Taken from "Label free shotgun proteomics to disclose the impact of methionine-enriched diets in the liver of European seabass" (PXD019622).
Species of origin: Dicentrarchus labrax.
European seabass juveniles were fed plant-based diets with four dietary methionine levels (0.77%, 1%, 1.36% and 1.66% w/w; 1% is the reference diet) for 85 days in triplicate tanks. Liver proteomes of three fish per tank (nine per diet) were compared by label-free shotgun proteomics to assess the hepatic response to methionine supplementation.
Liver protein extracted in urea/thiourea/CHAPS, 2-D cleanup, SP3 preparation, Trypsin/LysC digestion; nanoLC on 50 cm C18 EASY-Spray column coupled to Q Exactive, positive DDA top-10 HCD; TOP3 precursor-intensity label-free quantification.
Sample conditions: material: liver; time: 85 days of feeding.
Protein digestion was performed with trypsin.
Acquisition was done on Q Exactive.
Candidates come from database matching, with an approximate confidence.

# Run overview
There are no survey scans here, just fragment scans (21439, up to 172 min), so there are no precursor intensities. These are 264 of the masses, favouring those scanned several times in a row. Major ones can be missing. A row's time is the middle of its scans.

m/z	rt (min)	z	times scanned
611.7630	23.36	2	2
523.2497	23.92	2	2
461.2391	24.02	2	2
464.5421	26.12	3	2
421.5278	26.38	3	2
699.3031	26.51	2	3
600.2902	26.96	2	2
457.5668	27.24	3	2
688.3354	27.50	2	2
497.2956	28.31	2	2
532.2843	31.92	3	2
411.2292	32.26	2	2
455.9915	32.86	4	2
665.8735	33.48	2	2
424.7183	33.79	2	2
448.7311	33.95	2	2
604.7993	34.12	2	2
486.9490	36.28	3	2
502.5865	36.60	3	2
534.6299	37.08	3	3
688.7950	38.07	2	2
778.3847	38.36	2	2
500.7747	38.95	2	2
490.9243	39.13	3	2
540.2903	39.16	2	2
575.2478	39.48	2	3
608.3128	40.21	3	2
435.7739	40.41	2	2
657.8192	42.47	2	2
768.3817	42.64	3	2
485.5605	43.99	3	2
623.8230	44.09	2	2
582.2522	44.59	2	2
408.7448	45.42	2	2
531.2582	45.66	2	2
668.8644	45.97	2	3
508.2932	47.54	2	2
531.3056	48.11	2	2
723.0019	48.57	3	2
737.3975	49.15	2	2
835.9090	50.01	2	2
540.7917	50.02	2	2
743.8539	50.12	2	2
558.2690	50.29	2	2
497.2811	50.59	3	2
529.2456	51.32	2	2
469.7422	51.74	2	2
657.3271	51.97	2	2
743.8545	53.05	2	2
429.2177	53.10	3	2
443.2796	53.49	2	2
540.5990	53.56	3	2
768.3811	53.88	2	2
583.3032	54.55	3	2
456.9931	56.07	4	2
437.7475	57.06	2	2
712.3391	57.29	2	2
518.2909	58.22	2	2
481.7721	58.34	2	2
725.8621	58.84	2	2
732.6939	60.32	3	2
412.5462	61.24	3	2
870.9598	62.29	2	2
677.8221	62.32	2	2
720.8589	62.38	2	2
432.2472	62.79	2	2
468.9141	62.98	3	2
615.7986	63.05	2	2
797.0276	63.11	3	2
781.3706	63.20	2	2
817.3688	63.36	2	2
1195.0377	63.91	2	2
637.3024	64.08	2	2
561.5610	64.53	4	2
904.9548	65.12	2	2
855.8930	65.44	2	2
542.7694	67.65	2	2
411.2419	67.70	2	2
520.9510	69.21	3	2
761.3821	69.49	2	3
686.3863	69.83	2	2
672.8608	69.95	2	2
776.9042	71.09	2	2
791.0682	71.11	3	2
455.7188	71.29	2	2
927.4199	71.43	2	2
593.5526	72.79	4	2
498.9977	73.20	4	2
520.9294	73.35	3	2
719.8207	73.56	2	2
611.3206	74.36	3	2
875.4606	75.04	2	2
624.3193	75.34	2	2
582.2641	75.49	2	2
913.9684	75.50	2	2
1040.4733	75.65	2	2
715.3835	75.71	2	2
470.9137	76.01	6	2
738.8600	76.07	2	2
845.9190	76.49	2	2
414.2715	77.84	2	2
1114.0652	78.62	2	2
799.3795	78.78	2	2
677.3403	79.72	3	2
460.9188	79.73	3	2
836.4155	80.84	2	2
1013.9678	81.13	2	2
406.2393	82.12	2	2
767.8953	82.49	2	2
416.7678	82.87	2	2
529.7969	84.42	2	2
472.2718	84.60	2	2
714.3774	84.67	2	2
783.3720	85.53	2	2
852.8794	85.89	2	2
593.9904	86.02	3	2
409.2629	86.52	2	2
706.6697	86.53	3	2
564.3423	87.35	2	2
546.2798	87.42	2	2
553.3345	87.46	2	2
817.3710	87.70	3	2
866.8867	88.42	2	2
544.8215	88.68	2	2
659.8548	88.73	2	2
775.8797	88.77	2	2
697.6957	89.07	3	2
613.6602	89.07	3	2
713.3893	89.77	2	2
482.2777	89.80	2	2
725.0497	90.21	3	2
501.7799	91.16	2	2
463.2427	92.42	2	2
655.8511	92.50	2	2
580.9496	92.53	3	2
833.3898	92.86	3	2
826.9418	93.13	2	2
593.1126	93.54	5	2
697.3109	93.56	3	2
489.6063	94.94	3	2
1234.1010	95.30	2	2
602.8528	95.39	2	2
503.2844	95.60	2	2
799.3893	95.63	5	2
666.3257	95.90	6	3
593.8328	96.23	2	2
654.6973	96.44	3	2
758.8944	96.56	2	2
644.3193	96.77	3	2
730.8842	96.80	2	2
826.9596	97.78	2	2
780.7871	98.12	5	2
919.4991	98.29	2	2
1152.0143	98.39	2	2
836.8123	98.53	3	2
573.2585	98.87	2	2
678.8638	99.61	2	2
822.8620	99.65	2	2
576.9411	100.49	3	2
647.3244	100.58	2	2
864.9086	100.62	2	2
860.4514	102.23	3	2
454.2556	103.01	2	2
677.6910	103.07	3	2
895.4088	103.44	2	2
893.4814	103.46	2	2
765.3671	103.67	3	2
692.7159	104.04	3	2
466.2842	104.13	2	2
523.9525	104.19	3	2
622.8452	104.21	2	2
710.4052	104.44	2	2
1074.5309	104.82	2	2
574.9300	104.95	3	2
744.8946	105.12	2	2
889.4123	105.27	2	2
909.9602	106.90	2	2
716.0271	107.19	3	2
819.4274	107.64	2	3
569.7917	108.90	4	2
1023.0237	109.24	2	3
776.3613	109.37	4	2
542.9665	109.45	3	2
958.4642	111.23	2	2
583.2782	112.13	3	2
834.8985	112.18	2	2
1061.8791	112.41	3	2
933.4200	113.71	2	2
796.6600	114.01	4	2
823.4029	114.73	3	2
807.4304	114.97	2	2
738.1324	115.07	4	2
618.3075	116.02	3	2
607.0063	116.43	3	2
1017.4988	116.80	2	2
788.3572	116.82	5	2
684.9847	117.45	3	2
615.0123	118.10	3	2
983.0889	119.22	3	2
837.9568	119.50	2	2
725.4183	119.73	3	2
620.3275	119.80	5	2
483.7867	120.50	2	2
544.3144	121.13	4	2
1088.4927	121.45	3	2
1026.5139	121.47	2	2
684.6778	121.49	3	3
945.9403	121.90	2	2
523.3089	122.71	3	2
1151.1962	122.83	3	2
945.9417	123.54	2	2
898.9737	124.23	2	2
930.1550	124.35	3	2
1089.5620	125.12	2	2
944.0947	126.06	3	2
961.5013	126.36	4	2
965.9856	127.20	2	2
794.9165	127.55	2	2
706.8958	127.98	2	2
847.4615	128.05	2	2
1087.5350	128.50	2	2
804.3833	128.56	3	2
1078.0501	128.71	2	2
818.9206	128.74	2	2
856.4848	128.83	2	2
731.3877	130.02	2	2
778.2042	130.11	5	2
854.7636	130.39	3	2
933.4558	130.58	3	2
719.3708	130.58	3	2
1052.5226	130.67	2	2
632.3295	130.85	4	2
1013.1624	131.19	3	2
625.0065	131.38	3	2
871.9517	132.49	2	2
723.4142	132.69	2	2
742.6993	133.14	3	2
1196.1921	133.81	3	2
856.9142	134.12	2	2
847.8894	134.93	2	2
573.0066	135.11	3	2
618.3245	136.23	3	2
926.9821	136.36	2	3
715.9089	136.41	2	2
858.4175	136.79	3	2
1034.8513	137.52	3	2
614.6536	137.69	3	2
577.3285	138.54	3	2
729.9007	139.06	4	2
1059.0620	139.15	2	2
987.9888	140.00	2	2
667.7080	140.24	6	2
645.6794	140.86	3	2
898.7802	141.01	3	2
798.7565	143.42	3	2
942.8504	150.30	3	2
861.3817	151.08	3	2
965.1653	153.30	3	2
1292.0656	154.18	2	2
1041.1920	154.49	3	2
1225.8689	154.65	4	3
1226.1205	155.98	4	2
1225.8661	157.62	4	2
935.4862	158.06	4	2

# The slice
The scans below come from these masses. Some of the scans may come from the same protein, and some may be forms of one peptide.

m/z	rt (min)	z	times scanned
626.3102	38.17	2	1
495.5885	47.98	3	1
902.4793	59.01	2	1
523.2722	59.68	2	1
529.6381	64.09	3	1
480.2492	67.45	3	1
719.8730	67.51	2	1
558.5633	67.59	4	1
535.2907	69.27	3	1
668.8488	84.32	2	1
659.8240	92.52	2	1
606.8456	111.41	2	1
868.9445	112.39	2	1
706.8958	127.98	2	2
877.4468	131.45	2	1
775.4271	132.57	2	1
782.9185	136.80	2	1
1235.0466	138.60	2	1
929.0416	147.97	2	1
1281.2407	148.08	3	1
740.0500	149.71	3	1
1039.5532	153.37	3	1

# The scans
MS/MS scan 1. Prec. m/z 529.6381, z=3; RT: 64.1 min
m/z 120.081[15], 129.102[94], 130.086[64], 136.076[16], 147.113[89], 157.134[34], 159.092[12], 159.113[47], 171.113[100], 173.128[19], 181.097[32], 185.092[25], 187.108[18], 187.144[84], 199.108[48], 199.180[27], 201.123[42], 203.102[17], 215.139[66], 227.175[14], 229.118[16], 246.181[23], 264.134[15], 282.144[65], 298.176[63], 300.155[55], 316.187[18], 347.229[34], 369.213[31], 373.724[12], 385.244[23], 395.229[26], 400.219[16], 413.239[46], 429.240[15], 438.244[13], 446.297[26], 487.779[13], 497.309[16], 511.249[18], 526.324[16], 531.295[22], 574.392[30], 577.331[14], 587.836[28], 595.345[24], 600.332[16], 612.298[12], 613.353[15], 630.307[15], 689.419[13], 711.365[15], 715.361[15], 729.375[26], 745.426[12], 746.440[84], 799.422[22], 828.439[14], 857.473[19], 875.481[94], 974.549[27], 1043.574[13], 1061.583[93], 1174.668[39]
Sequence: PTTIISVEGDKVTVK, 99%
Assigned peaks:
  129.102 y1-H2O
  130.086 y1-NH3
  147.113 y1
  159.113 int. SV-CO
  171.113 a2
  173.128 int. IS-CO
  181.097 b2-H2O
  185.092 int. TT-H2O
  187.108 int. SV
  199.108 b2
  199.180 int. II-CO
  201.123 int. IS
  203.102 int. TT
  215.139 y4-NH3^2
  227.175 int. II
  229.118 int. VE
  246.181 y2
  282.144 b3-H2O
  298.176 int. TTI-H2O
  300.155 b3
  316.187 int. TTI
  347.229 y3
  373.724 y7^2
  385.244 a4
  395.229 b4-H2O
  400.219 int. GDKV
  413.239 b4
  429.240 y8-H2O^2
  438.244 y8^2
  446.297 y4
  487.779 y9^2
  526.324 b5
  531.295 y10^2
  574.392 y5
  587.836 y11^2
  595.345 b6-H2O
  613.353 b6
  689.419 y6
  745.426 y14^2
  746.440 y7
  857.473 y8-H2O
  875.481 y8
  974.549 y9
  1043.574 y10-H2O
  1061.583 y10
  1174.668 y11

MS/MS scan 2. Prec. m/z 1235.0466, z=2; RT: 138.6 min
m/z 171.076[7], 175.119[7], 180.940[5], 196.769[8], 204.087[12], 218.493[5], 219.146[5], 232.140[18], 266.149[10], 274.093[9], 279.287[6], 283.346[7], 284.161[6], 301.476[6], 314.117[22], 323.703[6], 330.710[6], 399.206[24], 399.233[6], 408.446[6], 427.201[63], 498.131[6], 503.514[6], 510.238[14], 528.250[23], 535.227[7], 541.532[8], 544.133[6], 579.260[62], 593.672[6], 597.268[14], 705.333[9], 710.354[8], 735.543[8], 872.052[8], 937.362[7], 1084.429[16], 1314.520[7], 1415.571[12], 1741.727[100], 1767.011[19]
Sequence: unidentified

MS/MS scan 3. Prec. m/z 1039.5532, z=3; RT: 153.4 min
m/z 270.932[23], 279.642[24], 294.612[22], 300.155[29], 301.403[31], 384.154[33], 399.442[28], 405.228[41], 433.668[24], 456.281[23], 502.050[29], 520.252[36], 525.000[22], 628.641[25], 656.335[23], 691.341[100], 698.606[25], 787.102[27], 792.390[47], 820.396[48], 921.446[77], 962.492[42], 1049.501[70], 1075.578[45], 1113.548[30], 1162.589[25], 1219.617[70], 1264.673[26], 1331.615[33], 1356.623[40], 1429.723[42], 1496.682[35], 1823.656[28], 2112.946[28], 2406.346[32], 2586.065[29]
Sequence: IAGITSMLQQSLEGLLIEGLQTSNVDMVR, 90%
Assigned peaks:
  300.155 int. LEG
  405.228 y3
  456.281 b5
  520.252 y4
  656.335 b7-H2O
  820.396 y7
  921.446 y8
  1049.501 y9
  1113.548 b11-NH3
  1162.589 y10
  1219.617 y11
  1331.615 y12-NH3
  1429.723 b14

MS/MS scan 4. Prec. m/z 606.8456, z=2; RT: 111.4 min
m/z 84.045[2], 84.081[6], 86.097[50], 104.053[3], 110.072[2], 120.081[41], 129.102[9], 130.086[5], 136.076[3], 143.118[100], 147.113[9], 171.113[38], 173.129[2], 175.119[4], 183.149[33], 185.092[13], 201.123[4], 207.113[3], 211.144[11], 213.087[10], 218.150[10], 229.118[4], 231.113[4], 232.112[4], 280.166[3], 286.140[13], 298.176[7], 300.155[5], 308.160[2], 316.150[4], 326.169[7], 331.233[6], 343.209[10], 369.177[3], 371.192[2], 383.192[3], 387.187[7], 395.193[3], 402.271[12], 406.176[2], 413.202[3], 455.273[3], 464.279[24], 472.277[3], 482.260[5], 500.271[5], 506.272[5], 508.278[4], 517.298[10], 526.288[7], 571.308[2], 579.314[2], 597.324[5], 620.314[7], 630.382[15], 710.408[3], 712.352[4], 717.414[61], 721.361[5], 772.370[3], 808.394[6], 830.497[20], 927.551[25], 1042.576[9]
Sequence: GIDPLSLDALAK, 99%
Assigned peaks:
  84.081 imm. K-NH3
  86.097 imm. L/I
  129.102 y1-H2O
  130.086 y1-NH3
  143.118 a2
  147.113 y1
  171.113 b2
  183.149 int. PL-CO
  185.092 int. DP-CO
  201.123 y2-NH3
  211.144 int. PL
  213.087 int. DP
  218.150 y2
  229.118 int. ID
  280.166 int. PLS-H2O
  286.140 b3
  298.176 int. PLS
  300.155 int. LDA
  316.150 int. SLD
  326.169 int. IDP
  331.233 y3
  371.192 int. DALA
  383.192 b4
  387.187 int. SLDA
  402.271 y4
  413.202 int. DPLS
  455.273 y9-H2O^2
  464.279 y9^2
  500.271 y5-NH3
  517.298 y5
  526.288 int. PLSLD
  597.324 int. PLSLDA
  630.382 y6
  717.414 y7
  830.497 y8
  927.551 y9
  1042.576 y10

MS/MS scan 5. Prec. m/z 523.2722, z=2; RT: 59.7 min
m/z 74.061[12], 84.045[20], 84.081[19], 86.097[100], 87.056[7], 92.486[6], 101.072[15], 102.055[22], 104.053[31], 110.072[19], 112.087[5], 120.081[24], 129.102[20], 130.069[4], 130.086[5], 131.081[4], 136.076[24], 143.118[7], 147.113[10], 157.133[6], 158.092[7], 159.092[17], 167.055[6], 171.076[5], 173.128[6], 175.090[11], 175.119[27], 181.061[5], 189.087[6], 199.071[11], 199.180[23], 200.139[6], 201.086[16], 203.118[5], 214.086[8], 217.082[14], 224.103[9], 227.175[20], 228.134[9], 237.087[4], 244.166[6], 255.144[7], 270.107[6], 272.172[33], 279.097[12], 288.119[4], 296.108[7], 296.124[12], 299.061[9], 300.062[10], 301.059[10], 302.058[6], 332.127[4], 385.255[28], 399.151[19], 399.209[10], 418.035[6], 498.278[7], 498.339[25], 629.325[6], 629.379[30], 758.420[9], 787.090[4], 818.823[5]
Sequence: ESAEMILPR, 99%
Assigned peaks:
  84.045 imm. E-H2O
  86.097 imm. L/I
  102.055 a1
  104.053 imm. M
  112.087 imm. R-NH3
  158.092 y1-NH3
  175.119 y1
  189.087 a2
  199.071 b2-H2O
  199.180 int. IL-CO
  201.086 int. AE
  217.082 b2
  227.175 int. IL
  255.144 y2-NH3
  270.107 b3-H2O
  272.172 y2
  288.119 b3
  332.127 int. AEM
  385.255 y3
  399.151 b4-H2O
  498.339 y4
  629.379 y5
  758.420 y6

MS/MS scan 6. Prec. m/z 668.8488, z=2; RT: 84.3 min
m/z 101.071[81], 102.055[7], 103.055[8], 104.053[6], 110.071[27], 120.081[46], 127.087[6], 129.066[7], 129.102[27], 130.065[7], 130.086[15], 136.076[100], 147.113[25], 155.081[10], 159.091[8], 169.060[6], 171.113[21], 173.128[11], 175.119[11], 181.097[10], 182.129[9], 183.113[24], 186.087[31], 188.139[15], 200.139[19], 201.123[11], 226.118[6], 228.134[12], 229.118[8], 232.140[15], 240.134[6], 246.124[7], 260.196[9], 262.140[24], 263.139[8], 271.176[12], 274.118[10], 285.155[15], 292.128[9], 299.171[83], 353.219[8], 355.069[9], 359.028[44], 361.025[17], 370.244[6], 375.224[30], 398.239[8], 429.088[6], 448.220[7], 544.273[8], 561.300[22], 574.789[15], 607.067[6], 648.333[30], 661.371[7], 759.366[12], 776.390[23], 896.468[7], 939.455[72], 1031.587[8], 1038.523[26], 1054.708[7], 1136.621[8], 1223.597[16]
Sequence: IGQVYQSWLDK, 99%
Assigned peaks:
  101.071 imm. Q
  129.102 y1-H2O
  130.086 y1-NH3
  136.076 imm. Y
  147.113 y1
  159.091 imm. W
  171.113 b2
  186.087 int. GQ
  200.139 int. QV-CO
  201.123 int. LD-CO
  228.134 int. QV
  229.118 int. LD
  246.124 int. SW-CO
  262.140 y2
  263.139 int. VY
  271.176 a3
  274.118 int. SW
  285.155 int. GQV
  292.128 int. YQ
  299.171 b3
  370.244 a4
  375.224 y3
  398.239 b4
  448.220 int. GQVY
  544.273 b5-NH3
  561.300 b5
  574.789 y9-H2O^2
  648.333 y5
  759.366 b7-NH3
  776.390 b7
  939.455 y7
  1038.523 y8
  1223.597 y10

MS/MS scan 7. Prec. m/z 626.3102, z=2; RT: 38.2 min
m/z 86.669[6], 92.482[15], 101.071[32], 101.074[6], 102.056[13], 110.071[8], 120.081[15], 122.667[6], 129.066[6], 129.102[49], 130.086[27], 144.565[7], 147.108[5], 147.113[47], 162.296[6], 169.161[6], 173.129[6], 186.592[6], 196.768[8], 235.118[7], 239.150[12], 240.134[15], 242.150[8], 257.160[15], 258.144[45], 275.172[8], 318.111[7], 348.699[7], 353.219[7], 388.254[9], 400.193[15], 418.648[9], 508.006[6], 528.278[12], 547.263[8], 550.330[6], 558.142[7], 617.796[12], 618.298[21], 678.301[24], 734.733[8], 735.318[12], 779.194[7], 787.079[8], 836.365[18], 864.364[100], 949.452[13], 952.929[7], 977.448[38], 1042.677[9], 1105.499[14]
Sequence: RNEFMGELQK, 99%
Assigned peaks:
  101.071 imm. Q
  102.056 imm. E
  120.081 imm. F
  129.102 y1-H2O
  130.086 y1-NH3
  147.113 y1
  242.150 int. LQ
  257.160 y2-H2O
  258.144 y2-NH3
  275.172 y2
  318.111 int. MGE
  388.254 y3
  400.193 b3
  547.263 b4
  617.796 prec-NH3^2
  678.301 b5
  735.318 b6
  836.365 a7
  864.364 b7
  949.452 a8
  977.448 b8
  1105.499 b9

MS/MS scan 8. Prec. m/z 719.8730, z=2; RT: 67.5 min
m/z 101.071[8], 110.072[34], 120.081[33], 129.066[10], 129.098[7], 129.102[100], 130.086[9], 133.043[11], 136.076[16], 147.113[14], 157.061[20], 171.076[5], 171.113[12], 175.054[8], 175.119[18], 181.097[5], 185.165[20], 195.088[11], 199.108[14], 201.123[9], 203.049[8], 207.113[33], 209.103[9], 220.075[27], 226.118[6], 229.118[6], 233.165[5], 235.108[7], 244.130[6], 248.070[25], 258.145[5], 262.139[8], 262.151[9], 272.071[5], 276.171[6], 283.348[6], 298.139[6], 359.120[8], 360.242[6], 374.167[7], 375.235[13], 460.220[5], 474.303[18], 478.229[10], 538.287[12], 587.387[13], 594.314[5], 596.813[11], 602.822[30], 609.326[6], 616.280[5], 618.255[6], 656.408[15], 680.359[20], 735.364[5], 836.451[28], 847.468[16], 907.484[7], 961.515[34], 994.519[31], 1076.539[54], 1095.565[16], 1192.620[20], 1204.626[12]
Sequence: SFKDNEMLVLSR, 99%
Assigned peaks:
  120.081 imm. F
  175.119 y1
  207.113 a2
  235.108 b2
  262.151 y2
  359.120 int. DNE
  375.235 y3
  460.220 b4-H2O
  474.303 y4
  478.229 b4
  587.387 y5
  594.314 y10-NH3^2
  602.822 y10^2
  847.468 y7
  961.515 y8
  1076.539 y9
  1204.626 y10

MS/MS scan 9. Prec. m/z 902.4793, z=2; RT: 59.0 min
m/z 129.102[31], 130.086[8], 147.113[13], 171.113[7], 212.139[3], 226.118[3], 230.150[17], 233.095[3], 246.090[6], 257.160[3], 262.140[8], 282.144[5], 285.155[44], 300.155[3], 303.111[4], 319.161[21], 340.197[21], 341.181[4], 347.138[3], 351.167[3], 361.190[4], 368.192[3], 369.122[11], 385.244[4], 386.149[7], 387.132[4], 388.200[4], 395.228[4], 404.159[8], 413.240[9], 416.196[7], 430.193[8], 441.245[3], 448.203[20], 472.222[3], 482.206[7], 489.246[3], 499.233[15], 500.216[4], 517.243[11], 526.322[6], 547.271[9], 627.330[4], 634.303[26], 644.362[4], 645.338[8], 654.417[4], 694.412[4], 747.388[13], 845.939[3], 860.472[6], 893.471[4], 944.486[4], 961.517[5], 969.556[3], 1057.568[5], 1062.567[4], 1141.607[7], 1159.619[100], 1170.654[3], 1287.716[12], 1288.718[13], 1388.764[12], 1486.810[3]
Sequence: IGNMTKPTTIISVEGDK, 99%
Assigned peaks:
  129.102 y1-H2O
  130.086 y1-NH3
  147.113 y1
  171.113 b2
  212.139 int. TK-H2O
  230.150 int. TK
  233.095 int. MT
  246.090 int. NM
  257.160 a3
  262.140 y2
  282.144 int. PTT-H2O
  285.155 b3
  300.155 int. PTT
  303.111 int. GNM
  319.161 y3
  347.138 int. NMT
  361.190 int. MTK
  388.200 a4
  404.159 int. GNMT
  413.240 int. PTTI
  416.196 b4
  430.193 y4-H2O
  448.203 y4
  489.246 a5
  499.233 b5-H2O
  500.216 b5-NH3
  517.243 b5
  526.322 int. PTTII
  547.271 y5
  627.330 b6-H2O
  634.303 y6
  644.362 y12^2
  645.338 b6
  747.388 y7
  845.939 y16^2
  860.472 y8
  893.471 prec-H2O^2
  944.486 b9
  961.517 y9
  1057.568 b10
  1062.567 y10
  1141.607 y11-H2O
  1159.619 y11
  1170.654 b11
  1287.716 y12
  1288.718 y12 isotope
  1388.764 y13

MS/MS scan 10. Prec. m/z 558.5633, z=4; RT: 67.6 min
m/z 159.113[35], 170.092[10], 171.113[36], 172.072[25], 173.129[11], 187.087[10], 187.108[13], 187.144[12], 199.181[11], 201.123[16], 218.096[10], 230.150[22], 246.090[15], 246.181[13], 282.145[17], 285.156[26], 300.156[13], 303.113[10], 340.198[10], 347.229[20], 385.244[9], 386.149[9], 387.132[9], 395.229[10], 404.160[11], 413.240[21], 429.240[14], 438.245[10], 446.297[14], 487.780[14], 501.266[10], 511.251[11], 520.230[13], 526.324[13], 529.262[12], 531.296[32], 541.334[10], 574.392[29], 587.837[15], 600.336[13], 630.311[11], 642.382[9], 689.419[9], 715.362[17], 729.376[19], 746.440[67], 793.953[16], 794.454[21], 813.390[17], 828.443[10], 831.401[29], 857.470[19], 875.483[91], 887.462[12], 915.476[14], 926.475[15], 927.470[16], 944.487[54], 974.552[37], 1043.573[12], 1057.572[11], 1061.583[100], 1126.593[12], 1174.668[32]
Relative to scan 9, the neutral mass is about 427.28 Da heavier. The peaks in common include that scan's b2, b3, b9 and b10. Moved by the same mass: that scan's y1 to 574.392 (y5 here), y2 to 689.419 (y6 here), y3 to 746.440 (y7 here), y4 to 875.483 (y8 here), y5 to 974.552 (y9 here).
Sequence: IGNMTKPTTIISVEGDKVTVK, 99%
Assigned peaks:
  159.113 int. SV-CO
  171.113 b2
  172.072 int. GN
  173.129 int. IS-CO
  187.108 int. SV
  201.123 int. IS
  218.096 int. NM-CO
  230.150 int. TK
  246.090 int. NM
  246.181 y2
  282.145 int. PTT-H2O
  285.156 b3
  300.156 int. PTT
  303.113 int. GNM
  347.229 y3
  404.160 int. GNMT
  413.240 int. PTTI
  429.240 y8-H2O^2
  438.245 y8^2
  446.297 y4
  487.780 y9^2
  526.324 int. PTTII
  531.296 y10^2
  574.392 y5
  587.837 y11^2
  689.419 y6
  746.440 y7
  793.953 y15^2
  794.454 y15^2 isotope
  857.470 y8-H2O
  875.483 y8
  926.475 b9-H2O
  944.487 b9
  974.552 y9
  1043.573 y10-H2O
  1057.572 b10
  1061.583 y10
  1174.668 y11

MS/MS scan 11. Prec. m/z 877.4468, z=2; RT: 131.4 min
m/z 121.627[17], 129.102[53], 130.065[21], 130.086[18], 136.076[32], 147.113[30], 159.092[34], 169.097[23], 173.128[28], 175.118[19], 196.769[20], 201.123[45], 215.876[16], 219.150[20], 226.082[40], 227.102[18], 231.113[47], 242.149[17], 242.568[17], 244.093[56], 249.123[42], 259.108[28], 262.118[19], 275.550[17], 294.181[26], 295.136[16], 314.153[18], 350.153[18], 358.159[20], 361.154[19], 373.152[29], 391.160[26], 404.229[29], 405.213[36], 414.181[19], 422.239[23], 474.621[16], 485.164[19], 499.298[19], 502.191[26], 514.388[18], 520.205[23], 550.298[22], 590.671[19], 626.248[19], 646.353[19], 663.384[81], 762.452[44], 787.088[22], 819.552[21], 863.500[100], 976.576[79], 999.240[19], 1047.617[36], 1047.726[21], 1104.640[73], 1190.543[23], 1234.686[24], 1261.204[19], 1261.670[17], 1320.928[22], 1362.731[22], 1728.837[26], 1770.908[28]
Sequence: no peptide assigned

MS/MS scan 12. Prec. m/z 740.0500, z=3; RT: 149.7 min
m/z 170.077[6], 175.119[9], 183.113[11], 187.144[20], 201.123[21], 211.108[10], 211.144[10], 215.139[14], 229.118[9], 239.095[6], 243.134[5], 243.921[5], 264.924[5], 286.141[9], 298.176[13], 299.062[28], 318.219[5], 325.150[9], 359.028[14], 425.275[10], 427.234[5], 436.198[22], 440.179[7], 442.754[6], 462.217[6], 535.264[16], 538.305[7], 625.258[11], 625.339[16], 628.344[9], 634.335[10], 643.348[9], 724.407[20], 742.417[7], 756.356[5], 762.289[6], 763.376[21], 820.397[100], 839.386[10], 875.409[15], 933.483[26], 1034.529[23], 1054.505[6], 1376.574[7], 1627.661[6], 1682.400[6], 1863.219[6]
Sequence: EVNDNALTLTLTIGEVVC(+57.02)TR, 99%
Assigned peaks:
  175.119 y1
  187.144 int. LT-CO
  201.123 a2
  211.108 b2-H2O
  215.139 int. LT
  229.118 b2
  286.141 int. GEV
  325.150 b3-H2O
  436.198 y3
  440.179 b4-H2O
  535.264 y4
  625.258 b6-H2O
  634.335 y5
  756.356 b7
  763.376 y6
  820.397 y7
  839.386 b8-H2O
  933.483 y8
  1034.529 y9
  1054.505 b10-NH3

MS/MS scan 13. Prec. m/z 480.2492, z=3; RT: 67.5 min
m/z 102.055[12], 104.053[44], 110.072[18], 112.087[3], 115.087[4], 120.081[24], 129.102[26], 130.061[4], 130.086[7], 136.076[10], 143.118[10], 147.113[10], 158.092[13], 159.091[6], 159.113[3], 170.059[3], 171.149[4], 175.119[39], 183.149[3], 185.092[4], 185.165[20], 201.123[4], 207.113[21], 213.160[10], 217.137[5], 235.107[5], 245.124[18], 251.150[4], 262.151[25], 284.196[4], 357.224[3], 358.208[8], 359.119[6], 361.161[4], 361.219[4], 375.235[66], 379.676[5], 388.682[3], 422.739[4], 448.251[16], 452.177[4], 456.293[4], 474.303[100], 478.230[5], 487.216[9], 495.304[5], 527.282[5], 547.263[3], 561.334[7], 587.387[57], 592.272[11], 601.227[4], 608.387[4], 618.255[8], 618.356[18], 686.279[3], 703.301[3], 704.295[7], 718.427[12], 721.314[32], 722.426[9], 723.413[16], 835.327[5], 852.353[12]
Same neutral mass as scan 8, at another charge and at about the same time. Shared peaks include that scan's b2, b4, y1, y2, y3, y4 and y5.
Sequence: SFKDNEMLVLSR, 99%
Assigned peaks:
  102.055 imm. E
  104.053 imm. M
  112.087 imm. R-NH3
  120.081 imm. F
  158.092 y1-NH3
  175.119 y1
  185.165 int. LV-CO
  201.123 int. LS
  207.113 a2
  213.160 int. LV
  235.107 b2
  245.124 y2-NH3
  262.151 y2
  357.224 y3-H2O
  358.208 y3-NH3
  359.119 int. DNE
  361.161 b6^2
  375.235 y3
  456.293 y4-H2O
  474.303 y4
  478.230 b4
  487.216 int. KDNE
  587.387 y5
  592.272 b5
  703.301 b6-H2O
  704.295 b6-NH3
  718.427 y6
  721.314 b6
  835.327 b7-NH3
  852.353 b7

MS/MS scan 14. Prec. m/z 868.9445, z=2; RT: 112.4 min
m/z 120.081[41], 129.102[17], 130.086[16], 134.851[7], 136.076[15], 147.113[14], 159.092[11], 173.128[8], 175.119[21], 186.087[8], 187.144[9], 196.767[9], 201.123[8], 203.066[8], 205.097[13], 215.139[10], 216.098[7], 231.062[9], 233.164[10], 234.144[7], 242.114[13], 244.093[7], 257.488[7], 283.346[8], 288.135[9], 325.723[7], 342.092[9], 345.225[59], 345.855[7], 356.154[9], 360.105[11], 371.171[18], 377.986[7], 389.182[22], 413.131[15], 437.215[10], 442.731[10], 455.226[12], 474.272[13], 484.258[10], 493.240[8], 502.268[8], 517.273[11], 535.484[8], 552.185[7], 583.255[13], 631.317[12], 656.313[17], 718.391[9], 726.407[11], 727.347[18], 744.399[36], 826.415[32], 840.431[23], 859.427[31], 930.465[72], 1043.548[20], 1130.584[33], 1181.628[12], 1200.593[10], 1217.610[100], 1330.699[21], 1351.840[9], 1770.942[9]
Sequence: FGTTISSLADLNGDGLR, 99%
Assigned peaks:
  120.081 imm. F
  173.128 int. IS-CO
  175.119 y1
  187.144 int. TI-CO
  201.123 int. IS
  205.097 b2
  215.139 int. TI
  288.135 b3-H2O
  345.225 y3
  389.182 b4-H2O
  502.268 b5-H2O
  517.273 y5
  631.317 y6
  744.399 y7
  859.427 y8
  930.465 y9
  1043.548 y10
  1130.584 y11
  1200.593 y12-NH3
  1217.610 y12
  1330.699 y13

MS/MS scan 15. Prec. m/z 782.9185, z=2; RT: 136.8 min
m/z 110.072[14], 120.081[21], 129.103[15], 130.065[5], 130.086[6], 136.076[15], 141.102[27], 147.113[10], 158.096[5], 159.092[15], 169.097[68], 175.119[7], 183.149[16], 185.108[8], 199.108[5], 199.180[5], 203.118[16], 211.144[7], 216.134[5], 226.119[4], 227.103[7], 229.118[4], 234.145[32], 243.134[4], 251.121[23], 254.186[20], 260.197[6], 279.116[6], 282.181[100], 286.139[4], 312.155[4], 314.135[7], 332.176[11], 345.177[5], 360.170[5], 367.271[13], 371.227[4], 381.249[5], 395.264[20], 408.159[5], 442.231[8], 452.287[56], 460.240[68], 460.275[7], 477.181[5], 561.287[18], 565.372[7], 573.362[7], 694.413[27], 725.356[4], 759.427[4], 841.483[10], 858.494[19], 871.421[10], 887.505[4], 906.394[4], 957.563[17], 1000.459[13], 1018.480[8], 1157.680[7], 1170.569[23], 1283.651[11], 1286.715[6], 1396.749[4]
Sequence: FMESLVVADIAELK, 99%
Assigned peaks:
  120.081 imm. F
  129.103 y1-H2O
  130.086 y1-NH3
  147.113 y1
  251.121 a2
  260.197 y2
  279.116 b2
  371.227 y3-H2O
  408.159 b3
  460.275 y4
  477.181 b4-H2O
  573.362 y5
  759.427 y7
  858.494 y8
  957.563 y9
  1157.680 y11
  1286.715 y12

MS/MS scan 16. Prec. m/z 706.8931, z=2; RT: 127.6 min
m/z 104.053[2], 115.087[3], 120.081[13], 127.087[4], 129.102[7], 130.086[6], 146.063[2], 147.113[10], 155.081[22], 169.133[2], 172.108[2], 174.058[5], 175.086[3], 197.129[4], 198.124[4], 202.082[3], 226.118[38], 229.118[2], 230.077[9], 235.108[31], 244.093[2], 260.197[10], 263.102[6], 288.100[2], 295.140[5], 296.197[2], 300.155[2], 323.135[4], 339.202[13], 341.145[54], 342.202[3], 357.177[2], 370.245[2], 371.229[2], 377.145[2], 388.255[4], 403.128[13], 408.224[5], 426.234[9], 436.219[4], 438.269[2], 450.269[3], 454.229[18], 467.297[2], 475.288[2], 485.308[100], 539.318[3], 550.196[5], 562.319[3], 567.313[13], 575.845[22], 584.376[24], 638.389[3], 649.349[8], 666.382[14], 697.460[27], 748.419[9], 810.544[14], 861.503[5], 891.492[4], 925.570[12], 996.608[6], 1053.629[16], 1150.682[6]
Sequence: DFPGADIIVPQIK, 99%
Assigned peaks:
  120.081 imm. F
  127.087 int. PG-CO
  129.102 y1-H2O
  130.086 y1-NH3
  147.113 y1
  155.081 int. PG
  169.133 int. VP-CO
  197.129 int. VP
  198.124 int. PQ-CO
  226.118 int. PQ
  229.118 int. DI
  235.108 a2
  244.093 int. GAD
  260.197 y2
  263.102 b2
  300.155 int. ADI
  339.202 int. PQI
  341.145 int. PGAD
  342.202 int. DII
  357.177 int. GADI
  370.245 y3-H2O
  371.229 y3-NH3
  388.255 y3
  438.269 int. IVPQ
  454.229 int. PGADI
  467.297 y4-H2O
  485.308 y4
  567.313 int. PGADII
  575.845 y11^2
  584.376 y5
  697.460 y6
  810.544 y7
  925.570 y8
  996.608 y9
  1053.629 y10
  1150.682 y11

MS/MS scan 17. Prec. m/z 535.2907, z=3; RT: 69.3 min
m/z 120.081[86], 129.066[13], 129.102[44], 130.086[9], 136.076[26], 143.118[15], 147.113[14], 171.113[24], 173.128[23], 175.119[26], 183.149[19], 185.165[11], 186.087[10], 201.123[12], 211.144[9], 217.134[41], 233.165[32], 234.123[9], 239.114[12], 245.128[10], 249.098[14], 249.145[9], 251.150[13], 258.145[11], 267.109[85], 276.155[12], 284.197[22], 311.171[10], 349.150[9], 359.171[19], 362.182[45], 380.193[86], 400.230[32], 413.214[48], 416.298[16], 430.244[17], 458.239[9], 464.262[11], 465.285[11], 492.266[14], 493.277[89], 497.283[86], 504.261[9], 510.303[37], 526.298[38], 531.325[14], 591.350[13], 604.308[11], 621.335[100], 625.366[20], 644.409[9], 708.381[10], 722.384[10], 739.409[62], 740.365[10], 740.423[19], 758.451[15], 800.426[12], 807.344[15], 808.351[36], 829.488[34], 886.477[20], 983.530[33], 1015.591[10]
Sequence: HELLQPFNVLHEK, 99%
Assigned peaks:
  120.081 imm. F
  129.102 y1-H2O
  130.086 y1-NH3
  147.113 y1
  217.134 int. PF-CO
  239.114 a2
  245.128 int. PF
  249.098 b2-H2O
  251.150 int. LH
  258.145 y2-H2O
  267.109 b2
  276.155 y2
  311.171 b5^2
  359.171 int. PFN
  362.182 b3-H2O
  380.193 b3
  413.214 y3
  458.239 int. PFNV
  464.262 int. NVLH
  465.285 a4
  492.266 y8^2
  493.277 b4
  526.298 y4
  604.308 b5-NH3
  621.335 b5
  625.366 y5
  708.381 int. PFNVLH
  722.384 y6-NH3
  739.409 y6
  886.477 y7
  983.530 y8

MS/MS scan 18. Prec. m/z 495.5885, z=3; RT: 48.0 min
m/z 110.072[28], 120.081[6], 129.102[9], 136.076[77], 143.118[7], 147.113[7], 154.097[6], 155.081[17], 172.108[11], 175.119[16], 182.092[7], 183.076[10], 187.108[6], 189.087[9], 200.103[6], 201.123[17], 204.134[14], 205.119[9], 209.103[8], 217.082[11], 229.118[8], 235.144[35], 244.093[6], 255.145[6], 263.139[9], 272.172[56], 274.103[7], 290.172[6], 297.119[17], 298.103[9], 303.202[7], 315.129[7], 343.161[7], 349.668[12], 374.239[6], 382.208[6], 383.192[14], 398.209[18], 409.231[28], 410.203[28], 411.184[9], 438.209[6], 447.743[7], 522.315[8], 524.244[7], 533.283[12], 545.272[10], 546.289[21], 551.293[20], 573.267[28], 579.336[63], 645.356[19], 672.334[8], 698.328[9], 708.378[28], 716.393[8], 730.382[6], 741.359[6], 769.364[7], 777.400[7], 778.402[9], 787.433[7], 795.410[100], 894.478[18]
Sequence: QADLYVSEGLHPR, 99%
Assigned peaks:
  110.072 imm. H
  136.076 imm. Y
  172.108 a2
  175.119 y1
  182.092 b2-H2O
  183.076 b2-NH3
  187.108 int. VS
  189.087 int. SE-CO
  200.103 b2
  201.123 int. DL-CO
  205.119 y3^2
  217.082 int. SE
  229.118 int. DL
  235.144 int. YV-CO
  255.145 y2-NH3
  263.139 int. YV
  272.172 y2
  274.103 int. SEG
  290.172 y5^2
  297.119 b3-H2O
  298.103 b3-NH3
  315.129 b3
  398.209 y7^2
  409.231 y3
  410.203 b4-H2O
  411.184 b4-NH3
  447.743 y8^2
  522.315 y4
  573.267 b5-H2O
  579.336 y5
  672.334 b6-H2O
  708.378 y6
  777.400 y7-H2O
  795.410 y7
  894.478 y8

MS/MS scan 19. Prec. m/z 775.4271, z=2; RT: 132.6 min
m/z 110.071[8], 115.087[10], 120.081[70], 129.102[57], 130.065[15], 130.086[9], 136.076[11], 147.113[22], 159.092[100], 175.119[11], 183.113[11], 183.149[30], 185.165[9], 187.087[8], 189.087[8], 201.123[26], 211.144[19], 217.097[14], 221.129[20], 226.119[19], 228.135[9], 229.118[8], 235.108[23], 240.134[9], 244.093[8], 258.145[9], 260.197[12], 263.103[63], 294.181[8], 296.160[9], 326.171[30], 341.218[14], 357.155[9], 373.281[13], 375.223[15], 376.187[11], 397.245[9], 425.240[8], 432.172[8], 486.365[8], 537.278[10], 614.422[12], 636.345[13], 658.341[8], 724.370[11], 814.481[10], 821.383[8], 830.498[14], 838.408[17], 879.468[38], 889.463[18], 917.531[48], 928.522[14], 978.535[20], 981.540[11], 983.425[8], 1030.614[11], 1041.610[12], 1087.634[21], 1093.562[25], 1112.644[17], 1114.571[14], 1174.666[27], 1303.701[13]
Sequence: FDLSGLSTDQILLK, 99%
Assigned peaks:
  120.081 imm. F
  129.102 y1-H2O
  130.086 y1-NH3
  147.113 y1
  235.108 a2
  240.134 int. LSG-H2O
  258.145 int. LSG
  260.197 y2
  263.103 b2
  373.281 y3
  376.187 b3
  432.172 int. STDQ
  486.365 y4
  614.422 y5
  830.498 y7
  917.531 y8
  1030.614 y9
  1087.634 y10
  1174.666 y11

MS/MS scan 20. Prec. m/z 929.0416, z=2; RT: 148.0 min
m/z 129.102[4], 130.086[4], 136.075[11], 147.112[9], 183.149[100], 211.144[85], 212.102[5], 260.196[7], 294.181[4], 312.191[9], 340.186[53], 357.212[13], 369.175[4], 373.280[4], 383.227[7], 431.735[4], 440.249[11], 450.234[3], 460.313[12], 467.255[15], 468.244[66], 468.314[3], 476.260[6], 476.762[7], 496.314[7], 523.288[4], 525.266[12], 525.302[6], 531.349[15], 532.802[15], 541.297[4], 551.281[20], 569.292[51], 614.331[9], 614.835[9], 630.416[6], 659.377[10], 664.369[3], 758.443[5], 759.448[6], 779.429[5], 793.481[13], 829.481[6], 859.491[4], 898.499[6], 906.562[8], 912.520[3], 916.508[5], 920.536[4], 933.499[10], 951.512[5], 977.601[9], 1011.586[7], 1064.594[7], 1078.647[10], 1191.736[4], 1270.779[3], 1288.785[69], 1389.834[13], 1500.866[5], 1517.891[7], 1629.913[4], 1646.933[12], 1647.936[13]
Sequence: unidentified

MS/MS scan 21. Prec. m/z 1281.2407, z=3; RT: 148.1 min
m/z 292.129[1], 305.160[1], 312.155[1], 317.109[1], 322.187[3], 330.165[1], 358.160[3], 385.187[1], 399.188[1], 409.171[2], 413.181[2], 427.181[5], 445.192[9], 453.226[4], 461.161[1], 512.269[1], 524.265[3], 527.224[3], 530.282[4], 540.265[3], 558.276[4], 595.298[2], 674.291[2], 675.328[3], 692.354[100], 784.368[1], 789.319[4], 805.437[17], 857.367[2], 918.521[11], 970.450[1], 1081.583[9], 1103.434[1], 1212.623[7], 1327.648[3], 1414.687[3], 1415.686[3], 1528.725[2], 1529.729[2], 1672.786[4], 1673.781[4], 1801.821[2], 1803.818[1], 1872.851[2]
Sequence: SIEDLPEWNFDGSSTYQAEGSNSDMYLIPAAMFR, 99%
Assigned peaks:
  292.129 int. YQ
  305.160 y2-NH3
  312.155 b3-H2O
  317.109 int. NSD
  322.187 y2
  330.165 b3
  358.160 int. IED
  413.181 int. PEW
  427.181 b4-H2O
  445.192 b4
  453.226 y3
  524.265 y4
  527.224 int. PEWN
  530.282 a5
  540.265 b5-H2O
  558.276 b5
  595.298 y5
  674.291 int. PEWNF
  675.328 y6-NH3
  692.354 y6
  784.368 b7
  789.319 int. PEWNFD
  805.437 y7
  918.521 y8
  970.450 b8
  1081.583 y9
  1212.623 y10
  1327.648 y11
  1414.687 y12
  1415.686 y12 isotope
  1528.725 y13
  1529.729 y13 isotope
  1672.786 y15
  1673.781 y15 isotope
  1801.821 y16
  1872.851 y17

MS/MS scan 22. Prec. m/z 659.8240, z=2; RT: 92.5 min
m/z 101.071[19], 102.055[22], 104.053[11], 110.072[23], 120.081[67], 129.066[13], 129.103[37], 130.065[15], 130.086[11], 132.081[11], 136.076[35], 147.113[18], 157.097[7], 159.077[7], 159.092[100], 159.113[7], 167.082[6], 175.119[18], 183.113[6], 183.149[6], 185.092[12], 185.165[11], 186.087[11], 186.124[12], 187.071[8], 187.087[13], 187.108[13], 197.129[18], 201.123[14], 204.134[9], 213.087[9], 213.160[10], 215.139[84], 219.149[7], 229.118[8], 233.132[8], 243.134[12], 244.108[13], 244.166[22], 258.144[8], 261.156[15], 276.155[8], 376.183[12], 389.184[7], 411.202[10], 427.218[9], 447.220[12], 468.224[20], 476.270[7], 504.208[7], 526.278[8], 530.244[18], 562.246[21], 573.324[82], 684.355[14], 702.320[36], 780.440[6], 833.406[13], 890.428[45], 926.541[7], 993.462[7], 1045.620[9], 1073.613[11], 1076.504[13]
Sequence: EIWGMEPSLEK, 99%
Assigned peaks:
  102.055 a1
  104.053 imm. M
  129.103 y1-H2O
  130.086 y1-NH3
  147.113 y1
  157.097 int. PS-CO
  159.092 imm. W
  167.082 int. PS-H2O
  183.113 int. SL-H2O
  185.092 int. PS
  201.123 int. SL
  215.139 a2
  243.134 b2
  244.108 int. WG
  258.144 y2-H2O
  276.155 y2
  411.202 b3-H2O
  427.218 int. EPSL
  468.224 b4-H2O
  476.270 y4
  530.244 y9-NH3^2
  573.324 y5
  684.355 y6-H2O
  833.406 y7
  890.428 y8
  1076.504 y9

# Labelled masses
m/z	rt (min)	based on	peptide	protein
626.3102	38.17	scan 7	RNEFMGELQK	septin6
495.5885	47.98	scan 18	QADLYVSEGLHPR	cct6a
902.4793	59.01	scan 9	IGNMTKPTTIISVEGDK	Cellular retinoic acid-binding protein 1 (A0A8C4EBW9)
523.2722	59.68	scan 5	ESAEMILPR	Carboxypeptidase Q (A0A8P4KGH4)
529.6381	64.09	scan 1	PTTIISVEGDKVTVK	Cellular retinoic acid-binding protein 1 (A0A8C4EBW9)
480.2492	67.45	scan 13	SFKDNEMLVLSR	ssb
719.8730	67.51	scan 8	SFKDNEMLVLSR	ssb
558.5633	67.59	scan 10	IGNMTKPTTIISVEGDKVTVK	Cellular retinoic acid-binding protein 1 (A0A8C4EBW9)
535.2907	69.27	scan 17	HELLQPFNVLHEK	Proliferation-associated 2G4, b (A0A8C4ETN3)
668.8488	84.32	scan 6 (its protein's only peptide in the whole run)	IGQVYQSWLDK	Protein RER1 (A0A8C4GJC8) (rests on one peptide)
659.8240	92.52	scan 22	EIWGMEPSLEK	sf1
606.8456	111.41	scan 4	GIDPLSLDALAK	cct6a
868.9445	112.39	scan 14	FGTTISSLADLNGDGLR	VWFA domain-containing protein (A0A8P4KMT6)
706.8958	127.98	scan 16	DFPGADIIVPQIK	amt
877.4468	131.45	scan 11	unlabelled	-
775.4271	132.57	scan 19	FDLSGLSTDQILLK	Prune exopolyphosphatase 1 (A0A8C4GU49)
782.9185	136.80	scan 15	FMESLVVADIAELK	amt
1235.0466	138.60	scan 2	unlabelled	-
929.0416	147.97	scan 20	unlabelled	-
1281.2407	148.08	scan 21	SIEDLPEWNFDGSSTYQAEGSNSDMYLIPAAMFR	glula
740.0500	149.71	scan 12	EVNDNALTLTLTIGEVVC(+57.02)TR	Cellular retinoic acid-binding protein 1 (A0A8C4EBW9)
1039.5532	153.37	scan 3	IAGITSMLQQSLEGLLIEGLQTSNVDMVR	Conserved oligomeric Golgi complex subunit 2 (A0A8P4G6A3)

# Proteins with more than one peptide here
- Scans 1, 9, 10 and 12: 4 peptides of Cellular retinoic acid-binding protein 1 (A0A8C4EBW9). These scans cover residues 91-111 and 166-185 of its 191 residues.
- Scans 4 and 18: 2 peptides of T-complex protein 1 subunit zeta (cct6a, A0A8C4IQT0). These scans cover residues 105-117 and 296-307 of its 531 residues.
- Scans 15 and 16: 2 peptides of Aminomethyltransferase (amt, A0A8P4G6J8). These scans cover residues 174-187 and 378-390 of its 479 residues.